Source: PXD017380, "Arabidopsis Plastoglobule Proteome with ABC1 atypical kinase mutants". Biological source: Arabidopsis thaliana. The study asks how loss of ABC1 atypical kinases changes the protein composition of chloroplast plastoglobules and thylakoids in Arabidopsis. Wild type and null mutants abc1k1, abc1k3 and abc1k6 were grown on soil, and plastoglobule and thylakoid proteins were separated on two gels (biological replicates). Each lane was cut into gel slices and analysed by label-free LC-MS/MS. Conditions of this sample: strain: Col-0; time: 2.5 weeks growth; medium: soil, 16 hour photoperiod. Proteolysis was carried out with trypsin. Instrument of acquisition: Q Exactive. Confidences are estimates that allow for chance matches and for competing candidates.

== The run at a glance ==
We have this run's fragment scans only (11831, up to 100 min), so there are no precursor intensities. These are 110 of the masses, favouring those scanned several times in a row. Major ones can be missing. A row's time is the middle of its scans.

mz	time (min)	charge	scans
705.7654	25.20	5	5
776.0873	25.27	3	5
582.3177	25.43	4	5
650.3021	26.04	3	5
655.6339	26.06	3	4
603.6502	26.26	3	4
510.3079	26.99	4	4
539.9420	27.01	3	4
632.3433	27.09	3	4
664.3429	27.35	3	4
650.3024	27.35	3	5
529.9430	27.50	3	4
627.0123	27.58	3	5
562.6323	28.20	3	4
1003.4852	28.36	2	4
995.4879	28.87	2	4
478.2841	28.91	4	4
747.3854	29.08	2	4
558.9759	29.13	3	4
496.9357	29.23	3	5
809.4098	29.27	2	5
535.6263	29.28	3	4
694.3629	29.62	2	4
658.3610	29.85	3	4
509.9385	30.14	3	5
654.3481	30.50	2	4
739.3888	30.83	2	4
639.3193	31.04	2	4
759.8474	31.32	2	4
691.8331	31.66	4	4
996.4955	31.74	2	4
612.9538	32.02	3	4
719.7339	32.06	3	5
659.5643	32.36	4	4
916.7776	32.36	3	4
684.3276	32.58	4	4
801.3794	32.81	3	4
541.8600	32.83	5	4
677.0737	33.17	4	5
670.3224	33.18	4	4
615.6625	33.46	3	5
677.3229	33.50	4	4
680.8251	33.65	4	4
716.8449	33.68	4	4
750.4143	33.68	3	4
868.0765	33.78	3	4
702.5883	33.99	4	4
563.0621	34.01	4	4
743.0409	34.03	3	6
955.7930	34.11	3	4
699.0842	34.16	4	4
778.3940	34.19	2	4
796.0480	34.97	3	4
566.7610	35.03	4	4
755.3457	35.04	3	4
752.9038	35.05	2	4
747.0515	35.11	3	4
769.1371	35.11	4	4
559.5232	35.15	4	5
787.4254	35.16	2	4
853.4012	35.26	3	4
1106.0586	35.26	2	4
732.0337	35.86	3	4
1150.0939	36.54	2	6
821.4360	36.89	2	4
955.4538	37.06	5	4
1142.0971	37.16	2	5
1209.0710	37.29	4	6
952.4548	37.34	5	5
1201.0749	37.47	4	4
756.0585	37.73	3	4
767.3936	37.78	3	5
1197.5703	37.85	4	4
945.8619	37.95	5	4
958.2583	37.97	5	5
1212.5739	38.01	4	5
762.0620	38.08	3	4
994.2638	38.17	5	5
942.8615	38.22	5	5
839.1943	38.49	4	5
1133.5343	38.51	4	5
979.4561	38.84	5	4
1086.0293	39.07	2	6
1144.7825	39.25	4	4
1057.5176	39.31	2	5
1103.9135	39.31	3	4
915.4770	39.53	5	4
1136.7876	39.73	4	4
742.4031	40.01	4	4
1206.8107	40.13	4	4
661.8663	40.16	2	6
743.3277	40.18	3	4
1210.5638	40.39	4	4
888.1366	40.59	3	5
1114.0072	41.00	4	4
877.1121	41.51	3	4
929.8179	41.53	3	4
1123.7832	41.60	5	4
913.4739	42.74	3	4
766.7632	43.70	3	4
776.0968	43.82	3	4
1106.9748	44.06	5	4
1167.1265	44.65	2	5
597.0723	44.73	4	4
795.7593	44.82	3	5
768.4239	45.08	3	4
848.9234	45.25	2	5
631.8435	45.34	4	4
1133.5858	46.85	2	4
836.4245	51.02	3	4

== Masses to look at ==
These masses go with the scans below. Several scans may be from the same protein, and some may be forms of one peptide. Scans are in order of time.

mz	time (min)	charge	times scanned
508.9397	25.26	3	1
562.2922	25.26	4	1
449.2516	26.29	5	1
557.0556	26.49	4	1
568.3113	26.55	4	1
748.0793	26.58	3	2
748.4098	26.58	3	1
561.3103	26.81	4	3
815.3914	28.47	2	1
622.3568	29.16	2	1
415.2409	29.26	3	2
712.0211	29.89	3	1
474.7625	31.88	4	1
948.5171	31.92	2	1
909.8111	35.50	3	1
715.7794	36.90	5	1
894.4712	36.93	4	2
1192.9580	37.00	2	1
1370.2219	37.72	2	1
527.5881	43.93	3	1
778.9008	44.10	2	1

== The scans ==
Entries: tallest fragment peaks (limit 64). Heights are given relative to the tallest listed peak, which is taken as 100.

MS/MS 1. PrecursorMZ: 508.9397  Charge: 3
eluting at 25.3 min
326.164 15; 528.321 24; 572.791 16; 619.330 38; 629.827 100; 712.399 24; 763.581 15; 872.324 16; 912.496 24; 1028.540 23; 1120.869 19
Peak assignments:
* 528.32 = y5
* 712.40 = y7 +SP
* 912.50 = y9 +EA
* 619.33 = y12²⁺ +PEV
ID: SSLPEVEASPPAGKR [probable]

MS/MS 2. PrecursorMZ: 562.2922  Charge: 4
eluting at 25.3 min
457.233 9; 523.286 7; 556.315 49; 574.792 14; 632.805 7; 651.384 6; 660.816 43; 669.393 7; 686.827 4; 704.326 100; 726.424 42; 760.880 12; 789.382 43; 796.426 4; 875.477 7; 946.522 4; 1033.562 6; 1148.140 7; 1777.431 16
Peak assignments:
* 523.29 = y5
* 651.38 = y6 +K
* 875.48 = y8 +SH
* 946.52 = y9 +A
* 1033.56 = y10 +S
* 574.79 = y11²⁺ +D
* 660.82 = y13²⁺ +GD
* 704.33 = y14²⁺ +S
* 760.88 = y15²⁺ +I
* 789.38 = y16²⁺ +G
* 457.23 = b5
* 556.32 = b6 +V
* 669.39 = b7 +I
* 726.42 = b8 +G
ID: KAGAEVIGISGDDSASHKAFASK [secure]

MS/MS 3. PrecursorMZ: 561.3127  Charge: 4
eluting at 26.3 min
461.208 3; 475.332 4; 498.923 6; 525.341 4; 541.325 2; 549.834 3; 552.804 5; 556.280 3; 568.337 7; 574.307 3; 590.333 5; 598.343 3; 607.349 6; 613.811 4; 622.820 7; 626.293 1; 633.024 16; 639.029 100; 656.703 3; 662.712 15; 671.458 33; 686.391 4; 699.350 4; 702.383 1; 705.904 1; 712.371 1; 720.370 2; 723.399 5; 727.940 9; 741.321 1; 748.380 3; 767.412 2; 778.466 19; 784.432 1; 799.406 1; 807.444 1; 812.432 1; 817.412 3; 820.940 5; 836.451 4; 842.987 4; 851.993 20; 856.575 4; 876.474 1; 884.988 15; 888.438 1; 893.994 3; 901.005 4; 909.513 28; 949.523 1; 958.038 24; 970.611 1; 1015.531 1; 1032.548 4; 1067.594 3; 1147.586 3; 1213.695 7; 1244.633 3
Peak assignments:
* 475.33 = y4
* 671.46 = y6 +PV
* 856.58 = y8 +GK
* 970.61 = y9 +N
* 549.83 = y10²⁺ +Q
* 1213.70 = y11 +D
* 607.35 = y11²⁺
* 727.94 = y13²⁺ +LK
* 778.47 = y14²⁺ +T
* 851.99 = y15²⁺ +F
* 568.34 = y15³⁺
* 909.51 = y16²⁺ +D
* 958.04 = y17²⁺ +P
* 639.03 = y17³⁺
* 662.71 = y18³⁺ +A
* 686.39 = y19³⁺ +A
* 541.33 = y10-NH3²⁺
* 598.34 = y11-H2O²⁺
* 842.99 = y15-H2O²⁺
* 901.01 = y16-NH3²⁺
* 949.52 = y17-NH3²⁺
* 461.21 = int(PDFT)
* 525.34 = int(PVSLK)
* 702.38 = int(PDFTLK)
ID: GQAAPDFTLKDQNGKPVSLKK [secure]

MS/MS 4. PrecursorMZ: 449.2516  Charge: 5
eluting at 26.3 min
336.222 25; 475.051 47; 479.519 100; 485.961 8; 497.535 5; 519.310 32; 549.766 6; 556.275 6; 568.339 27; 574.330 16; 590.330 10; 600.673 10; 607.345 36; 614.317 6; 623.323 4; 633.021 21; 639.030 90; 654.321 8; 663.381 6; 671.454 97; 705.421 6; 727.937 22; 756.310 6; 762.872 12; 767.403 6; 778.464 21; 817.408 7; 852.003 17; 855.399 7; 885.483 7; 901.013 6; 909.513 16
Same neutral mass as scan 3, at another charge and at about the same time. Shared peaks include that scan's y6, y11²⁺, y13²⁺, y14²⁺, y15²⁺, y15³⁺, y16²⁺ and y17³⁺.
Peak assignments:
* 671.45 = y6
* 336.22 = y6²⁺
* 607.35 = y11²⁺
* 727.94 = y13²⁺ +LK
* 778.46 = y14²⁺ +T
* 519.31 = y14³⁺
* 852.00 = y15²⁺ +F
* 568.34 = y15³⁺
* 909.51 = y16²⁺ +D
* 639.03 = y17³⁺ +P
* 901.01 = y16-NH3²⁺
ID: GQAAPDFTLKDQNGKPVSLKK [probable]

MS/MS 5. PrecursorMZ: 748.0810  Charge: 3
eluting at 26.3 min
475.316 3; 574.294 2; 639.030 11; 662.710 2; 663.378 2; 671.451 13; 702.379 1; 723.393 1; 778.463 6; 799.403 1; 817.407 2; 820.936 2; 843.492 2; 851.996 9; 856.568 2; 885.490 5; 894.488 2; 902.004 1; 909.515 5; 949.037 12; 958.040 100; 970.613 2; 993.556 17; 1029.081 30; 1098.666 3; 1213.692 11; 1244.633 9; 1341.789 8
The same neutral mass as scan 4, in a different charge state and at about the same time. Recurring here: scan 4's y6, y14²⁺, y15²⁺ and y16²⁺.
Peak assignments:
* 475.32 = y4
* 671.45 = y6 +PV
* 856.57 = y8 +GK
* 970.61 = y9 +N
* 1098.67 = y10 +Q
* 1213.69 = y11 +D
* 1341.79 = y12 +K
* 778.46 = y14²⁺ +TL
* 852.00 = y15²⁺ +F
* 909.52 = y16²⁺ +D
* 958.04 = y17²⁺ +P
* 993.56 = y18²⁺ +A
* 662.71 = y18³⁺
* 1029.08 = y19²⁺ +A
* 843.49 = y15-NH3²⁺
* 949.04 = y17-H2O²⁺
* 702.38 = int(PDFTLK)
ID: GQAAPDFTLKDQNGKPVSLKK [secure]

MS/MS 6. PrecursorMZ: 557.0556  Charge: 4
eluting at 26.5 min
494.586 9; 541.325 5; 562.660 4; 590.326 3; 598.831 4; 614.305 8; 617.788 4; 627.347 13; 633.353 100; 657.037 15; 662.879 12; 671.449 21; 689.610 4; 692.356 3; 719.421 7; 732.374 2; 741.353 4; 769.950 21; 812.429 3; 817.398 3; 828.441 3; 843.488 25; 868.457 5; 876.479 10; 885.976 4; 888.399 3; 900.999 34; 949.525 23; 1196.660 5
Peak assignments:
* 671.45 = y6
* 541.33 = y10²⁺
* 1196.66 = y11 +D
* 598.83 = y11²⁺
* 662.88 = y12²⁺ +K
* 719.42 = y13²⁺ +L
* 769.95 = y14²⁺ +T
* 843.49 = y15²⁺ +F
* 562.66 = y15³⁺
* 901.00 = y16²⁺ +D
* 949.53 = y17²⁺ +P
* 633.35 = y17³⁺
* 657.04 = y18³⁺ +A
* 590.33 = y11-NH3²⁺
* 817.40 = b16-H2O²⁺
ID: GQAAPDFTLKDQN(-nh3)GKPVSLKK [uncertain]; GQAAPDFTLKDQ(-nh3)NGKPVSLKK [outside chance]

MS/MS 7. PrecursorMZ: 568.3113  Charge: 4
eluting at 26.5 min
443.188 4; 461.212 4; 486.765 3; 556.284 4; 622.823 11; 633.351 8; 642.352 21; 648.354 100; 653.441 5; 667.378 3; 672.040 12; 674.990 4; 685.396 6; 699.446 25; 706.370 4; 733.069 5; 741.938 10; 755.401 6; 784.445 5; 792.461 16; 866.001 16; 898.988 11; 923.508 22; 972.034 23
Peak assignments:
* 699.45 = y6
* 685.40 = y12²⁺
* 741.94 = y13²⁺ +L
* 792.46 = y14²⁺ +T
* 866.00 = y15²⁺ +F
* 923.51 = y16²⁺ +D
* 972.03 = y17²⁺ +P
* 648.35 = y17³⁺
* 672.04 = y18³⁺ +A
ID: GQAAPDFTLKDQNGKPVS(fo)LKK [outside chance]; GQAAPDFTLKDQNGKPVSLK(fo)K [outside chance]

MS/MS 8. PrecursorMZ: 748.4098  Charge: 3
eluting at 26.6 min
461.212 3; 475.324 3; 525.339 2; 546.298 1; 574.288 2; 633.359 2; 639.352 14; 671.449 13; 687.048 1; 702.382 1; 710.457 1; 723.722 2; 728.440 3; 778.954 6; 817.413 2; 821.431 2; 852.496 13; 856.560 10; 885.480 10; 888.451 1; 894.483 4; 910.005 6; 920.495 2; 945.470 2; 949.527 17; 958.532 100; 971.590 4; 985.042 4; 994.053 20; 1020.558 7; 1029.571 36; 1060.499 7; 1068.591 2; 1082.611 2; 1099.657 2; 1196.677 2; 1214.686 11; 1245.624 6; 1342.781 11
Against scan 3, the neutral mass is about 0.99 Da heavier. Shared peaks include scan 3's y4, y6 and y8. Moved by the same mass, divided by the ion's charge: scan 3's y9 to 971.59, y11 to 1214.69, y13²⁺ to 728.44, y14²⁺ to 778.95, y15²⁺ to 852.50.
Peak assignments:
* 475.32 = y4
* 671.45 = y6 +PV
* 856.56 = y8 +GK
* 971.59 = y9 +N(deam)
* 1099.66 = y10 +Q
* 1214.69 = y11 +D
* 1342.78 = y12 +K
* 728.44 = y13²⁺ +L
* 778.95 = y14²⁺ +T
* 852.50 = y15²⁺ +F
* 910.01 = y16²⁺ +D
* 958.53 = y17²⁺ +P
* 994.05 = y18²⁺ +A
* 1029.57 = y19²⁺ +A
* 1082.61 = y10-NH3
* 1196.68 = y11-H2O
* 949.53 = y17-H2O²⁺
* 985.04 = y18-H2O²⁺
* 1020.56 = y19-H2O²⁺
* 525.34 = int(PVSLK)
* 574.29 = int(PDFTL)
* 702.38 = int(PDFTLK)
ID: GQAAPDFTLKDQN(deam)GKPVSLKK [secure]

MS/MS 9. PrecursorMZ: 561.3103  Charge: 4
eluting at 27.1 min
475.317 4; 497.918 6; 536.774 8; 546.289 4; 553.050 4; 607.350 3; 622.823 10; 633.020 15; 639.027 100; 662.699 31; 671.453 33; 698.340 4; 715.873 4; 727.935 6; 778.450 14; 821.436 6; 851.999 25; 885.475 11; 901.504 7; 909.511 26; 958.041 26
The same neutral mass as scan 5, at another charge. Shared peaks include that scan's y4, y6, y14²⁺, y15²⁺, y16²⁺, y17²⁺ and y18³⁺.
Peak assignments:
* 475.32 = y4
* 671.45 = y6 +PV
* 607.35 = y11²⁺
* 727.94 = y13²⁺ +LK
* 778.45 = y14²⁺ +T
* 852.00 = y15²⁺ +F
* 909.51 = y16²⁺ +D
* 958.04 = y17²⁺ +P
* 639.03 = y17³⁺
* 662.70 = y18³⁺ +A
ID: GQAAPDFTLKDQNGKPVSLKK [probable]

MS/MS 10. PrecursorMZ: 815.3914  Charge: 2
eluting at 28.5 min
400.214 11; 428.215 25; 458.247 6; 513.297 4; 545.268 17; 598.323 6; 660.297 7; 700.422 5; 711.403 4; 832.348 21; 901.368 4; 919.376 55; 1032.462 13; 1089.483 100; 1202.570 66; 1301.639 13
Peak assignments:
* 545.27 = y5
* 660.30 = y6 +D
* 832.35 = y8 +GD
* 919.38 = y9 +S
* 1032.46 = y10 +I
* 1089.48 = y11 +G
* 1202.57 = y12 +I
* 1301.64 = y13 +V
* 428.22 = b5
* 598.32 = b7 +IG
* 711.40 = b8 +I
* 901.37 = y9-H2O
ID: AGAEVIGISGDDSASH(ox)K [favoured]

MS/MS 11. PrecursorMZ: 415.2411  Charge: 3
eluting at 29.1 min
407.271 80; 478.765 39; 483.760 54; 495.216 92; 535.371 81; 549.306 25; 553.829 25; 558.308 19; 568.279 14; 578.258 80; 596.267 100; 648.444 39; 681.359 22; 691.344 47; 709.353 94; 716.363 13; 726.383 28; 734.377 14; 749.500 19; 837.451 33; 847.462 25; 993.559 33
Peak assignments:
* 407.27 = y3 +FLK
* 535.37 = y4 +K
* 648.44 = y5 +L
* 749.50 = y6 +T
* 993.56 = y8 +DE
* 553.83 = y9²⁺ +I
* 495.22 = b4
* 596.27 = b5 +T
* 709.35 = b6 +L
* 837.45 = b7 +K
* 549.31 = b9²⁺ +FL
* 578.26 = b5-H2O
* 691.34 = b6-H2O
* 483.76 = b8-H2O²⁺
* 568.28 = a5
* 681.36 = a6
ID: HIDETLKFLK [secure]

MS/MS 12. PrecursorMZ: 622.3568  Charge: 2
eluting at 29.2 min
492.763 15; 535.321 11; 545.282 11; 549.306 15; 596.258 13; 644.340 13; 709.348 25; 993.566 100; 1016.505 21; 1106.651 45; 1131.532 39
Same neutral mass as scan 11, at another charge and at about the same time. The peaks in common include that scan's b6, b9²⁺ and y8.
Peak assignments:
* 993.57 = y8
* 1106.65 = y9 +I
* 709.35 = b6
* 492.76 = b8²⁺ +KF
* 549.31 = b9²⁺ +L
ID: HIDETLKFLK [secure]

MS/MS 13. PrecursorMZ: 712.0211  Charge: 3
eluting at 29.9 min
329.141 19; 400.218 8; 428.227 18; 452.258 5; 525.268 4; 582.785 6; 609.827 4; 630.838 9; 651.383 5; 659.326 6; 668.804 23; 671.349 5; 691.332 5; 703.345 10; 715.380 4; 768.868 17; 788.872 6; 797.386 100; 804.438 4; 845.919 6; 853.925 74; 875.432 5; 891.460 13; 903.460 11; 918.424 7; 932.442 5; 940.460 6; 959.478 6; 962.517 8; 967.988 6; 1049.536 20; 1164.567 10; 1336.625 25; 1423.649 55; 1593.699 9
Peak assignments:
* 452.26 = y4
* 651.38 = y6 +KA
* 804.44 = y7 +H(ox)
* 891.46 = y8 +S
* 962.52 = y9 +A
* 1049.54 = y10 +S
* 525.27 = y10²⁺
* 1164.57 = y11 +D
* 582.79 = y11²⁺
* 1336.63 = y13 +GD
* 668.80 = y13²⁺
* 1423.65 = y14 +S
* 768.87 = y15²⁺ +I
* 797.39 = y16²⁺ +G
* 853.93 = y17²⁺ +I
* 903.46 = y18²⁺ +V
* 967.99 = y19²⁺ +E
* 329.14 = b4
* 788.87 = y16-NH3²⁺
* 959.48 = y19-NH3²⁺
ID: AGAEVIGISGDDSASH(ox)KAFASK [probable]

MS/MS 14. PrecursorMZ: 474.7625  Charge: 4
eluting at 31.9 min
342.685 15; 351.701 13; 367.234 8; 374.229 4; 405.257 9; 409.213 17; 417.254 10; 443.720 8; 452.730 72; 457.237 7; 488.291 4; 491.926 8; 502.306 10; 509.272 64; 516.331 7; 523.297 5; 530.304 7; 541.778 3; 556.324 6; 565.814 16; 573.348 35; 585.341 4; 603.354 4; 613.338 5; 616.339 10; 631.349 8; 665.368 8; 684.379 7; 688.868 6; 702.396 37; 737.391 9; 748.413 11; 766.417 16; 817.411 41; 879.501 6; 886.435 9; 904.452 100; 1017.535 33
Peak assignments:
* 516.33 = y4
* 573.35 = y5 +G
* 702.40 = y6 +E
* 351.70 = y6²⁺
* 817.41 = y7 +D
* 409.21 = y7²⁺
* 904.45 = y8 +S
* 452.73 = y8²⁺
* 1017.54 = y9 +L
* 509.27 = y9²⁺
* 565.81 = y10²⁺ +L
* 616.34 = y11²⁺ +T
* 405.26 = b3 +YKL
* 502.31 = b4 +P
* 665.37 = b5 +Y
* 766.42 = b6 +T
* 879.50 = b7 +L
* 556.32 = y5-NH3
* 684.38 = y6-H2O
* 886.44 = y8-H2O
* 443.72 = y8-H2O²⁺
* 688.87 = y12-H2O²⁺
* 737.39 = y13-H2O²⁺
* 748.41 = b6-H2O
ID: YKLPYTLLSDEGNKVR [secure]

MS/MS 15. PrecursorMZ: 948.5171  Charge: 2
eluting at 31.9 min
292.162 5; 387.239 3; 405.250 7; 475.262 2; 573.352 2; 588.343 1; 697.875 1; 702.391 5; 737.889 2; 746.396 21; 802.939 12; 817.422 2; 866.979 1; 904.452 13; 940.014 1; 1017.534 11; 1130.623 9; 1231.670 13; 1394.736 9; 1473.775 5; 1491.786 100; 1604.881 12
Same neutral mass as scan 14, at another charge and at about the same time. Recurring here: scan 14's b3, y5, y6, y7, y8 and y9.
Peak assignments:
* 573.35 = y5
* 702.39 = y6 +E
* 817.42 = y7 +D
* 904.45 = y8 +S
* 1017.53 = y9 +L
* 1130.62 = y10 +L
* 1231.67 = y11 +T
* 1394.74 = y12 +Y
* 697.88 = y12²⁺
* 1491.79 = y13 +P
* 746.40 = y13²⁺
* 1604.88 = y14 +L
* 802.94 = y14²⁺
* 866.98 = y15²⁺ +K
* 292.16 = b2 +YK
* 405.25 = b3 +L
* 1473.78 = y13-H2O
* 737.89 = y13-NH3²⁺
* 387.24 = b3-H2O
* 940.01 = precursor-NH3²⁺
* 588.34 = int(PYTLL)
ID: YKLPYTLLSDEGNKVR [secure]

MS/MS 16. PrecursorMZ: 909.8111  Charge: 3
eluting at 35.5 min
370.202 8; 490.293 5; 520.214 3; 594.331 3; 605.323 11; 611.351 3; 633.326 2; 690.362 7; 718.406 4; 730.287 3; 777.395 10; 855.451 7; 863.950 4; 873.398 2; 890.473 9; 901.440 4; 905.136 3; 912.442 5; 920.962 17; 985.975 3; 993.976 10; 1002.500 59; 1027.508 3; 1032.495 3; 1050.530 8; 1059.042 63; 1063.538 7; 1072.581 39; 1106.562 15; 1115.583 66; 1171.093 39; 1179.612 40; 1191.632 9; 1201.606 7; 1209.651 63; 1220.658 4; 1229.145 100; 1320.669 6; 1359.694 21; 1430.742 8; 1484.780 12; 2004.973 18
Peak assignments:
* 490.29 = y4
* 605.32 = y5 +D
* 718.41 = y6 +I
* 855.45 = y7 +H
* 1209.65 = y10 +PEK
* 1484.78 = y12 +FQ
* 863.95 = y14²⁺ +NQ
* 920.96 = y15²⁺ +N
* 1002.50 = y16²⁺ +Y
* 1059.04 = y17²⁺ +I
* 1179.61 = y19²⁺ +QL
* 1229.15 = y20²⁺ +V
* 370.20 = b4
* 611.35 = b6 +QL
* 1115.58 = b10
* 1191.63 = y10-H2O
* 1320.67 = y11-NH3
* 912.44 = y15-NH3²⁺
* 993.98 = y16-NH3²⁺
* 1050.53 = y17-NH3²⁺
* 1106.56 = y18-H2O²⁺
* 1171.09 = y19-NH3²⁺
* 594.33 = b6-NH3
* 520.21 = int(YNNQ)
ID: NGVVQLIYNNQFQPEKHIDETLK [secure]

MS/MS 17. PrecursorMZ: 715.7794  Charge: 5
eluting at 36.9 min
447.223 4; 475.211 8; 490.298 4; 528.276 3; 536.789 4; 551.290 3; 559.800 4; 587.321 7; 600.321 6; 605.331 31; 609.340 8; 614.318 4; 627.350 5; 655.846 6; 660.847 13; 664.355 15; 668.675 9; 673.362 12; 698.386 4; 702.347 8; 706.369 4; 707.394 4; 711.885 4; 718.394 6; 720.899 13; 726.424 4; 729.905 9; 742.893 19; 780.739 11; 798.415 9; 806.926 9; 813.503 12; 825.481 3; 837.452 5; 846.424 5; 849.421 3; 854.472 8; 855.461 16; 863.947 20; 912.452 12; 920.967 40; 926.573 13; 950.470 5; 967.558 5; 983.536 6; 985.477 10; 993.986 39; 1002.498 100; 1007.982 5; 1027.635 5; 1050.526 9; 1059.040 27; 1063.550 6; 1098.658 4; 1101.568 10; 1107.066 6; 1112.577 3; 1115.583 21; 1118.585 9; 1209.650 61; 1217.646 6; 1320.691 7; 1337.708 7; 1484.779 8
Relative to scan 16, the neutral mass is about 847.45 Da heavier. Recurring here: that scan's y6, y7, y10, y12, y14²⁺, y15²⁺, y16²⁺ and y17²⁺. Shifted by that mass: that scan's b4 to 1217.65 (b11 here).
Peak assignments:
* 718.39 = y6
* 855.46 = y7 +H
* 1209.65 = y10 +PEK
* 1337.71 = y11 +Q
* 1484.78 = y12 +F
* 742.89 = y12²⁺
* 806.93 = y13²⁺ +Q
* 863.95 = y14²⁺ +N
* 920.97 = y15²⁺ +N
* 614.32 = y15³⁺
* 1002.50 = y16²⁺ +Y
* 668.68 = y16³⁺
* 1059.04 = y17²⁺ +I
* 706.37 = y17³⁺
* 1115.58 = y18²⁺ +L
* 605.33 = b5
* 1118.59 = b10
* 559.80 = b10²⁺
* 1217.65 = b11 +V
* 609.34 = b11²⁺
* 673.36 = b12²⁺ +Q
* 729.91 = b13²⁺ +L
* 837.45 = y7-H2O
* 1320.69 = y11-NH3
* 660.85 = y11-NH3²⁺
* 798.42 = y13-NH3²⁺
* 912.45 = y15-NH3²⁺
* 993.99 = y16-NH3²⁺
* 1050.53 = y17-NH3²⁺
* 1107.07 = y18-NH3²⁺
* 587.32 = b5-H2O
* 702.35 = b6-H2O
* 1101.57 = b10-NH3
* 551.29 = b10-NH3²⁺
* 600.32 = b11-H2O²⁺
* 664.36 = b12-H2O²⁺
* 720.90 = b13-H2O²⁺
ID: QTYVLDKNGVVQLIYNNQFQPEKHIDETLK [secure]

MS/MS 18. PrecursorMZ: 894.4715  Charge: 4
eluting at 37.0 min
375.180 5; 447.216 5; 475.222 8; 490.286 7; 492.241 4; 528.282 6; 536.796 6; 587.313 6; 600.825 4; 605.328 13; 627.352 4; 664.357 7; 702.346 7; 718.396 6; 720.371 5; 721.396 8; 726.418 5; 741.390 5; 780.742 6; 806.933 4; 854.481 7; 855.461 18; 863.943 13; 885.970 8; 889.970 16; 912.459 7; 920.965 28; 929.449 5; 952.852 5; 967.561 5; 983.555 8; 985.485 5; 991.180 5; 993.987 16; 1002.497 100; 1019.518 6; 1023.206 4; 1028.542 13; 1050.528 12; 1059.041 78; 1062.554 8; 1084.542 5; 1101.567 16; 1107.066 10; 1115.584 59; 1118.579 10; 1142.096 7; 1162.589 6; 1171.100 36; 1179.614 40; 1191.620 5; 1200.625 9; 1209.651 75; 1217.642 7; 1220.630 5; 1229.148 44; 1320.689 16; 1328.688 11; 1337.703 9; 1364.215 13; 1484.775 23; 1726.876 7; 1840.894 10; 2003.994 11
Same neutral mass as scan 17, at another charge and at about the same time. Recurring here: that scan's y11, y12, y13²⁺, y14²⁺, y15²⁺, y16²⁺, y17²⁺ and y18²⁺.
Peak assignments:
* 490.29 = y4
* 718.40 = y6 +ID
* 855.46 = y7 +H
* 983.56 = y8 +K
* 1209.65 = y10 +PE
* 1337.70 = y11 +Q
* 1484.78 = y12 +F
* 806.93 = y13²⁺ +Q
* 1726.88 = y14 +N
* 863.94 = y14²⁺
* 1840.89 = y15 +N
* 920.97 = y15²⁺
* 2003.99 = y16 +Y
* 1002.50 = y16²⁺
* 1059.04 = y17²⁺ +I
* 1115.58 = y18²⁺ +L
* 1179.61 = y19²⁺ +Q
* 1229.15 = y20²⁺ +V
* 1364.22 = y23²⁺ +NGV
* 1028.54 = y26³⁺ +LDK
* 492.24 = b4
* 605.33 = b5 +L
* 1019.52 = b9
* 1118.58 = b10 +V
* 1217.64 = b11 +V
* 1191.62 = y10-H2O
* 1320.69 = y11-NH3
* 912.46 = y15-NH3²⁺
* 993.99 = y16-NH3²⁺
* 1050.53 = y17-NH3²⁺
* 1107.07 = y18-NH3²⁺
* 1171.10 = y19-NH3²⁺
* 1220.63 = y20-NH3²⁺
* 475.22 = b4-NH3
* 587.31 = b5-H2O
* 702.35 = b6-H2O
* 1101.57 = b10-NH3
* 1200.63 = b11-NH3
* 600.83 = b11-NH3²⁺
* 1328.69 = b12-NH3
* 664.36 = b12-H2O²⁺
* 721.40 = b13-NH3²⁺
* 889.97 = precursor-H2O⁴⁺
* 720.37 = int(PEKHID)
ID: QTYVLDKNGVVQLIYNNQFQPEKHIDETLK [secure]

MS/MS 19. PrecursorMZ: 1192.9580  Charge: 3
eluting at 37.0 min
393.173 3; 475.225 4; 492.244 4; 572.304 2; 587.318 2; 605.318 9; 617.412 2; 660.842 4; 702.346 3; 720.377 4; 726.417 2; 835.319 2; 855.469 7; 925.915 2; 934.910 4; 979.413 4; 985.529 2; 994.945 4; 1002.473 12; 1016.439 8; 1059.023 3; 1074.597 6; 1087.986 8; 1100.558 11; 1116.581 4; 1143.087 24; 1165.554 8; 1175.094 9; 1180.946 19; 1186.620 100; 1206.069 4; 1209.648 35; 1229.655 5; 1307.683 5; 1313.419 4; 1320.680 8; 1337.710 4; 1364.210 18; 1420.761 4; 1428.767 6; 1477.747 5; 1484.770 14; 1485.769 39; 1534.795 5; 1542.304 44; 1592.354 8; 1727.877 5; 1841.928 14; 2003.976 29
Peak assignments:
* 855.47 = y7
* 1209.65 = y10 +PEK
* 1337.71 = y11 +Q
* 1484.77 = y12 +F
* 2003.98 = y16
* 1059.02 = y17²⁺ +I
* 1364.21 = y23²⁺
* 1542.30 = y26²⁺ +LDK
* 393.17 = b3 +QTY
* 492.24 = b4 +V
* 605.32 = b5 +L
* 1485.77 = b25²⁺
* 1320.68 = y11-NH3
* 660.84 = y11-NH3²⁺
* 475.23 = b4-NH3
* 587.32 = b5-H2O
* 702.35 = b6-H2O
* 1002.47 = b9-NH3
* 1100.56 = b10-H2O
* 1175.09 = b20-NH3²⁺
* 1534.80 = b26-NH3²⁺
* 1186.62 = precursor-NH3³⁺
ID: QTYVLDKNGVVQLIYNNQFQPEKHIDETLK as its M+2 isotope [probable]

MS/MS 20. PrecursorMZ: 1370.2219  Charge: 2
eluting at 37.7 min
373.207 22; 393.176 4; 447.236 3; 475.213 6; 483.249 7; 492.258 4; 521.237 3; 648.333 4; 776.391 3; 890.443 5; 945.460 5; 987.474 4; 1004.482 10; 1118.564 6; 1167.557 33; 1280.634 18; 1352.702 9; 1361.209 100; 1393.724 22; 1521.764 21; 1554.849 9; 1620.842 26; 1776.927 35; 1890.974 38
Peak assignments:
* 373.21 = y3 +PEK
* 648.33 = y5 +FQ
* 776.39 = y6 +Q
* 890.44 = y7 +N
* 1004.48 = y8 +N
* 1167.56 = y9 +Y
* 1280.63 = y10 +I
* 1393.72 = y11 +L
* 1521.76 = y12 +Q
* 1620.84 = y13 +V
* 1776.93 = y15 +GV
* 1890.97 = y16 +N
* 393.18 = b3 +QTY
* 1118.56 = b10
* 483.25 = y4-H2O
* 475.21 = b4-NH3
* 945.46 = b8-NH3
* 1554.85 = b14-NH3
* 1361.21 = precursor-NH3²⁺
ID: QTYVLDKNGVVQLIYNNQFQPEK as its M+1 isotope [probable]; QTYVLDKN(deam)GVVQLIYNNQFQPEK [outside chance]

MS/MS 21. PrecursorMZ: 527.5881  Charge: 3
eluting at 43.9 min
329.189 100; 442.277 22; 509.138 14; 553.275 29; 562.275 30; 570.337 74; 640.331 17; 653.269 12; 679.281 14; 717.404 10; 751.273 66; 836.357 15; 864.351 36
Peak assignments:
* 329.19 = y3 +PGR
* 442.28 = y4 +L
* 570.34 = y6 +GA
* 717.40 = y7 +F
* 562.28 = y11²⁺
* 640.33 = y13²⁺ +GV
* 751.27 = b7
* 864.35 = b8 +L
* 553.28 = y11-H2O²⁺
* 836.36 = a8
ID: DWGVPGDLFGALPGR with an aluminium ion in place of three protons (+23.958 Da); the site is not settled [probable]

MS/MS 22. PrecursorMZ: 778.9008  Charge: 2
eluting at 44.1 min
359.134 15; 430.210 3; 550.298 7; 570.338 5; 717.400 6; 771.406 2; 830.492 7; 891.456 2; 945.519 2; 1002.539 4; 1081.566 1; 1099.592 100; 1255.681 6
Against scan 21, this peptide measures about 23.96 Da lighter. Shared peaks include that scan's y6 and y7. Moved by the same mass, divided by the ion's charge: scan 21's y11²⁺ to 550.30.
Peak assignments:
* 570.34 = y6
* 717.40 = y7 +F
* 830.49 = y8 +L
* 945.52 = y9 +D
* 1002.54 = y10 +G
* 1099.59 = y11 +P
* 550.30 = y11²⁺
* 1255.68 = y13 +GV
* 359.13 = b3 +DWG
ID: DWGVPGDLFGALPGR [secure]

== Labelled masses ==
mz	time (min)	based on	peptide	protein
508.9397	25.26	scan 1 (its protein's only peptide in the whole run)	SSLPEVEASPPAGKR	Dynein light chain (A0A7G2EYE7) (rests on one peptide)
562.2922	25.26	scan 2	KAGAEVIGISGDDSASHKAFASK	PRXQ
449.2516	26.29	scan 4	GQAAPDFTLKDQNGKPVSLKK	PRXQ
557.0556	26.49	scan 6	GQAAPDFTLKDQN(-nh3)GKPVSLKK (only a guess)	PRXQ, if the peptide is right
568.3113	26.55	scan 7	GQAAPDFTLKDQNGKPVS(fo)LKK (only a guess)	PRXQ, if the peptide is right
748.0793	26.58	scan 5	GQAAPDFTLKDQNGKPVSLKK	PRXQ
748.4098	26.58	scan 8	GQAAPDFTLKDQN(deam)GKPVSLKK	PRXQ
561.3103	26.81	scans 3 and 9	GQAAPDFTLKDQNGKPVSLKK	PRXQ
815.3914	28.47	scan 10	AGAEVIGISGDDSASH(ox)K (uncertain)	PRXQ, if the peptide is right
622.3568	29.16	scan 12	HIDETLKFLK	PRXQ
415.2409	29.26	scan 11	HIDETLKFLK	PRXQ
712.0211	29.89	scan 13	AGAEVIGISGDDSASH(ox)KAFASK	PRXQ
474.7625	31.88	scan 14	YKLPYTLLSDEGNKVR	PRXQ
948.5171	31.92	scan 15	YKLPYTLLSDEGNKVR	PRXQ
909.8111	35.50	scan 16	NGVVQLIYNNQFQPEKHIDETLK	PRXQ
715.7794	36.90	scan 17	QTYVLDKNGVVQLIYNNQFQPEKHIDETLK	PRXQ
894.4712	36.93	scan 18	QTYVLDKNGVVQLIYNNQFQPEKHIDETLK	PRXQ
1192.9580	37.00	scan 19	QTYVLDKNGVVQLIYNNQFQPEKHIDETLK as its M+2 isotope	PRXQ
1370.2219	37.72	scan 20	QTYVLDKNGVVQLIYNNQFQPEK as its M+1 isotope	PRXQ
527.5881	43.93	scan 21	DWGVPGDLFGALPGR + an aluminium ion in place of three protons (+23.958 Da) (site open)	PRXQ
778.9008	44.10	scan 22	DWGVPGDLFGALPGR	PRXQ

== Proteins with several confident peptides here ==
- Scans 2, 3, 4, 5, 8, 9, 11, 12, 13, 14, 15, 16, 17, 18, 19, 20, 21 and 22: 9 peptides of Peroxiredoxin Q, chloroplastic (PRXQ, Q9LU86). These scans cover residues 72-92, 127-165 and 167-214 of its 216 residues. Scans 6, 7 and 10 may belong here too.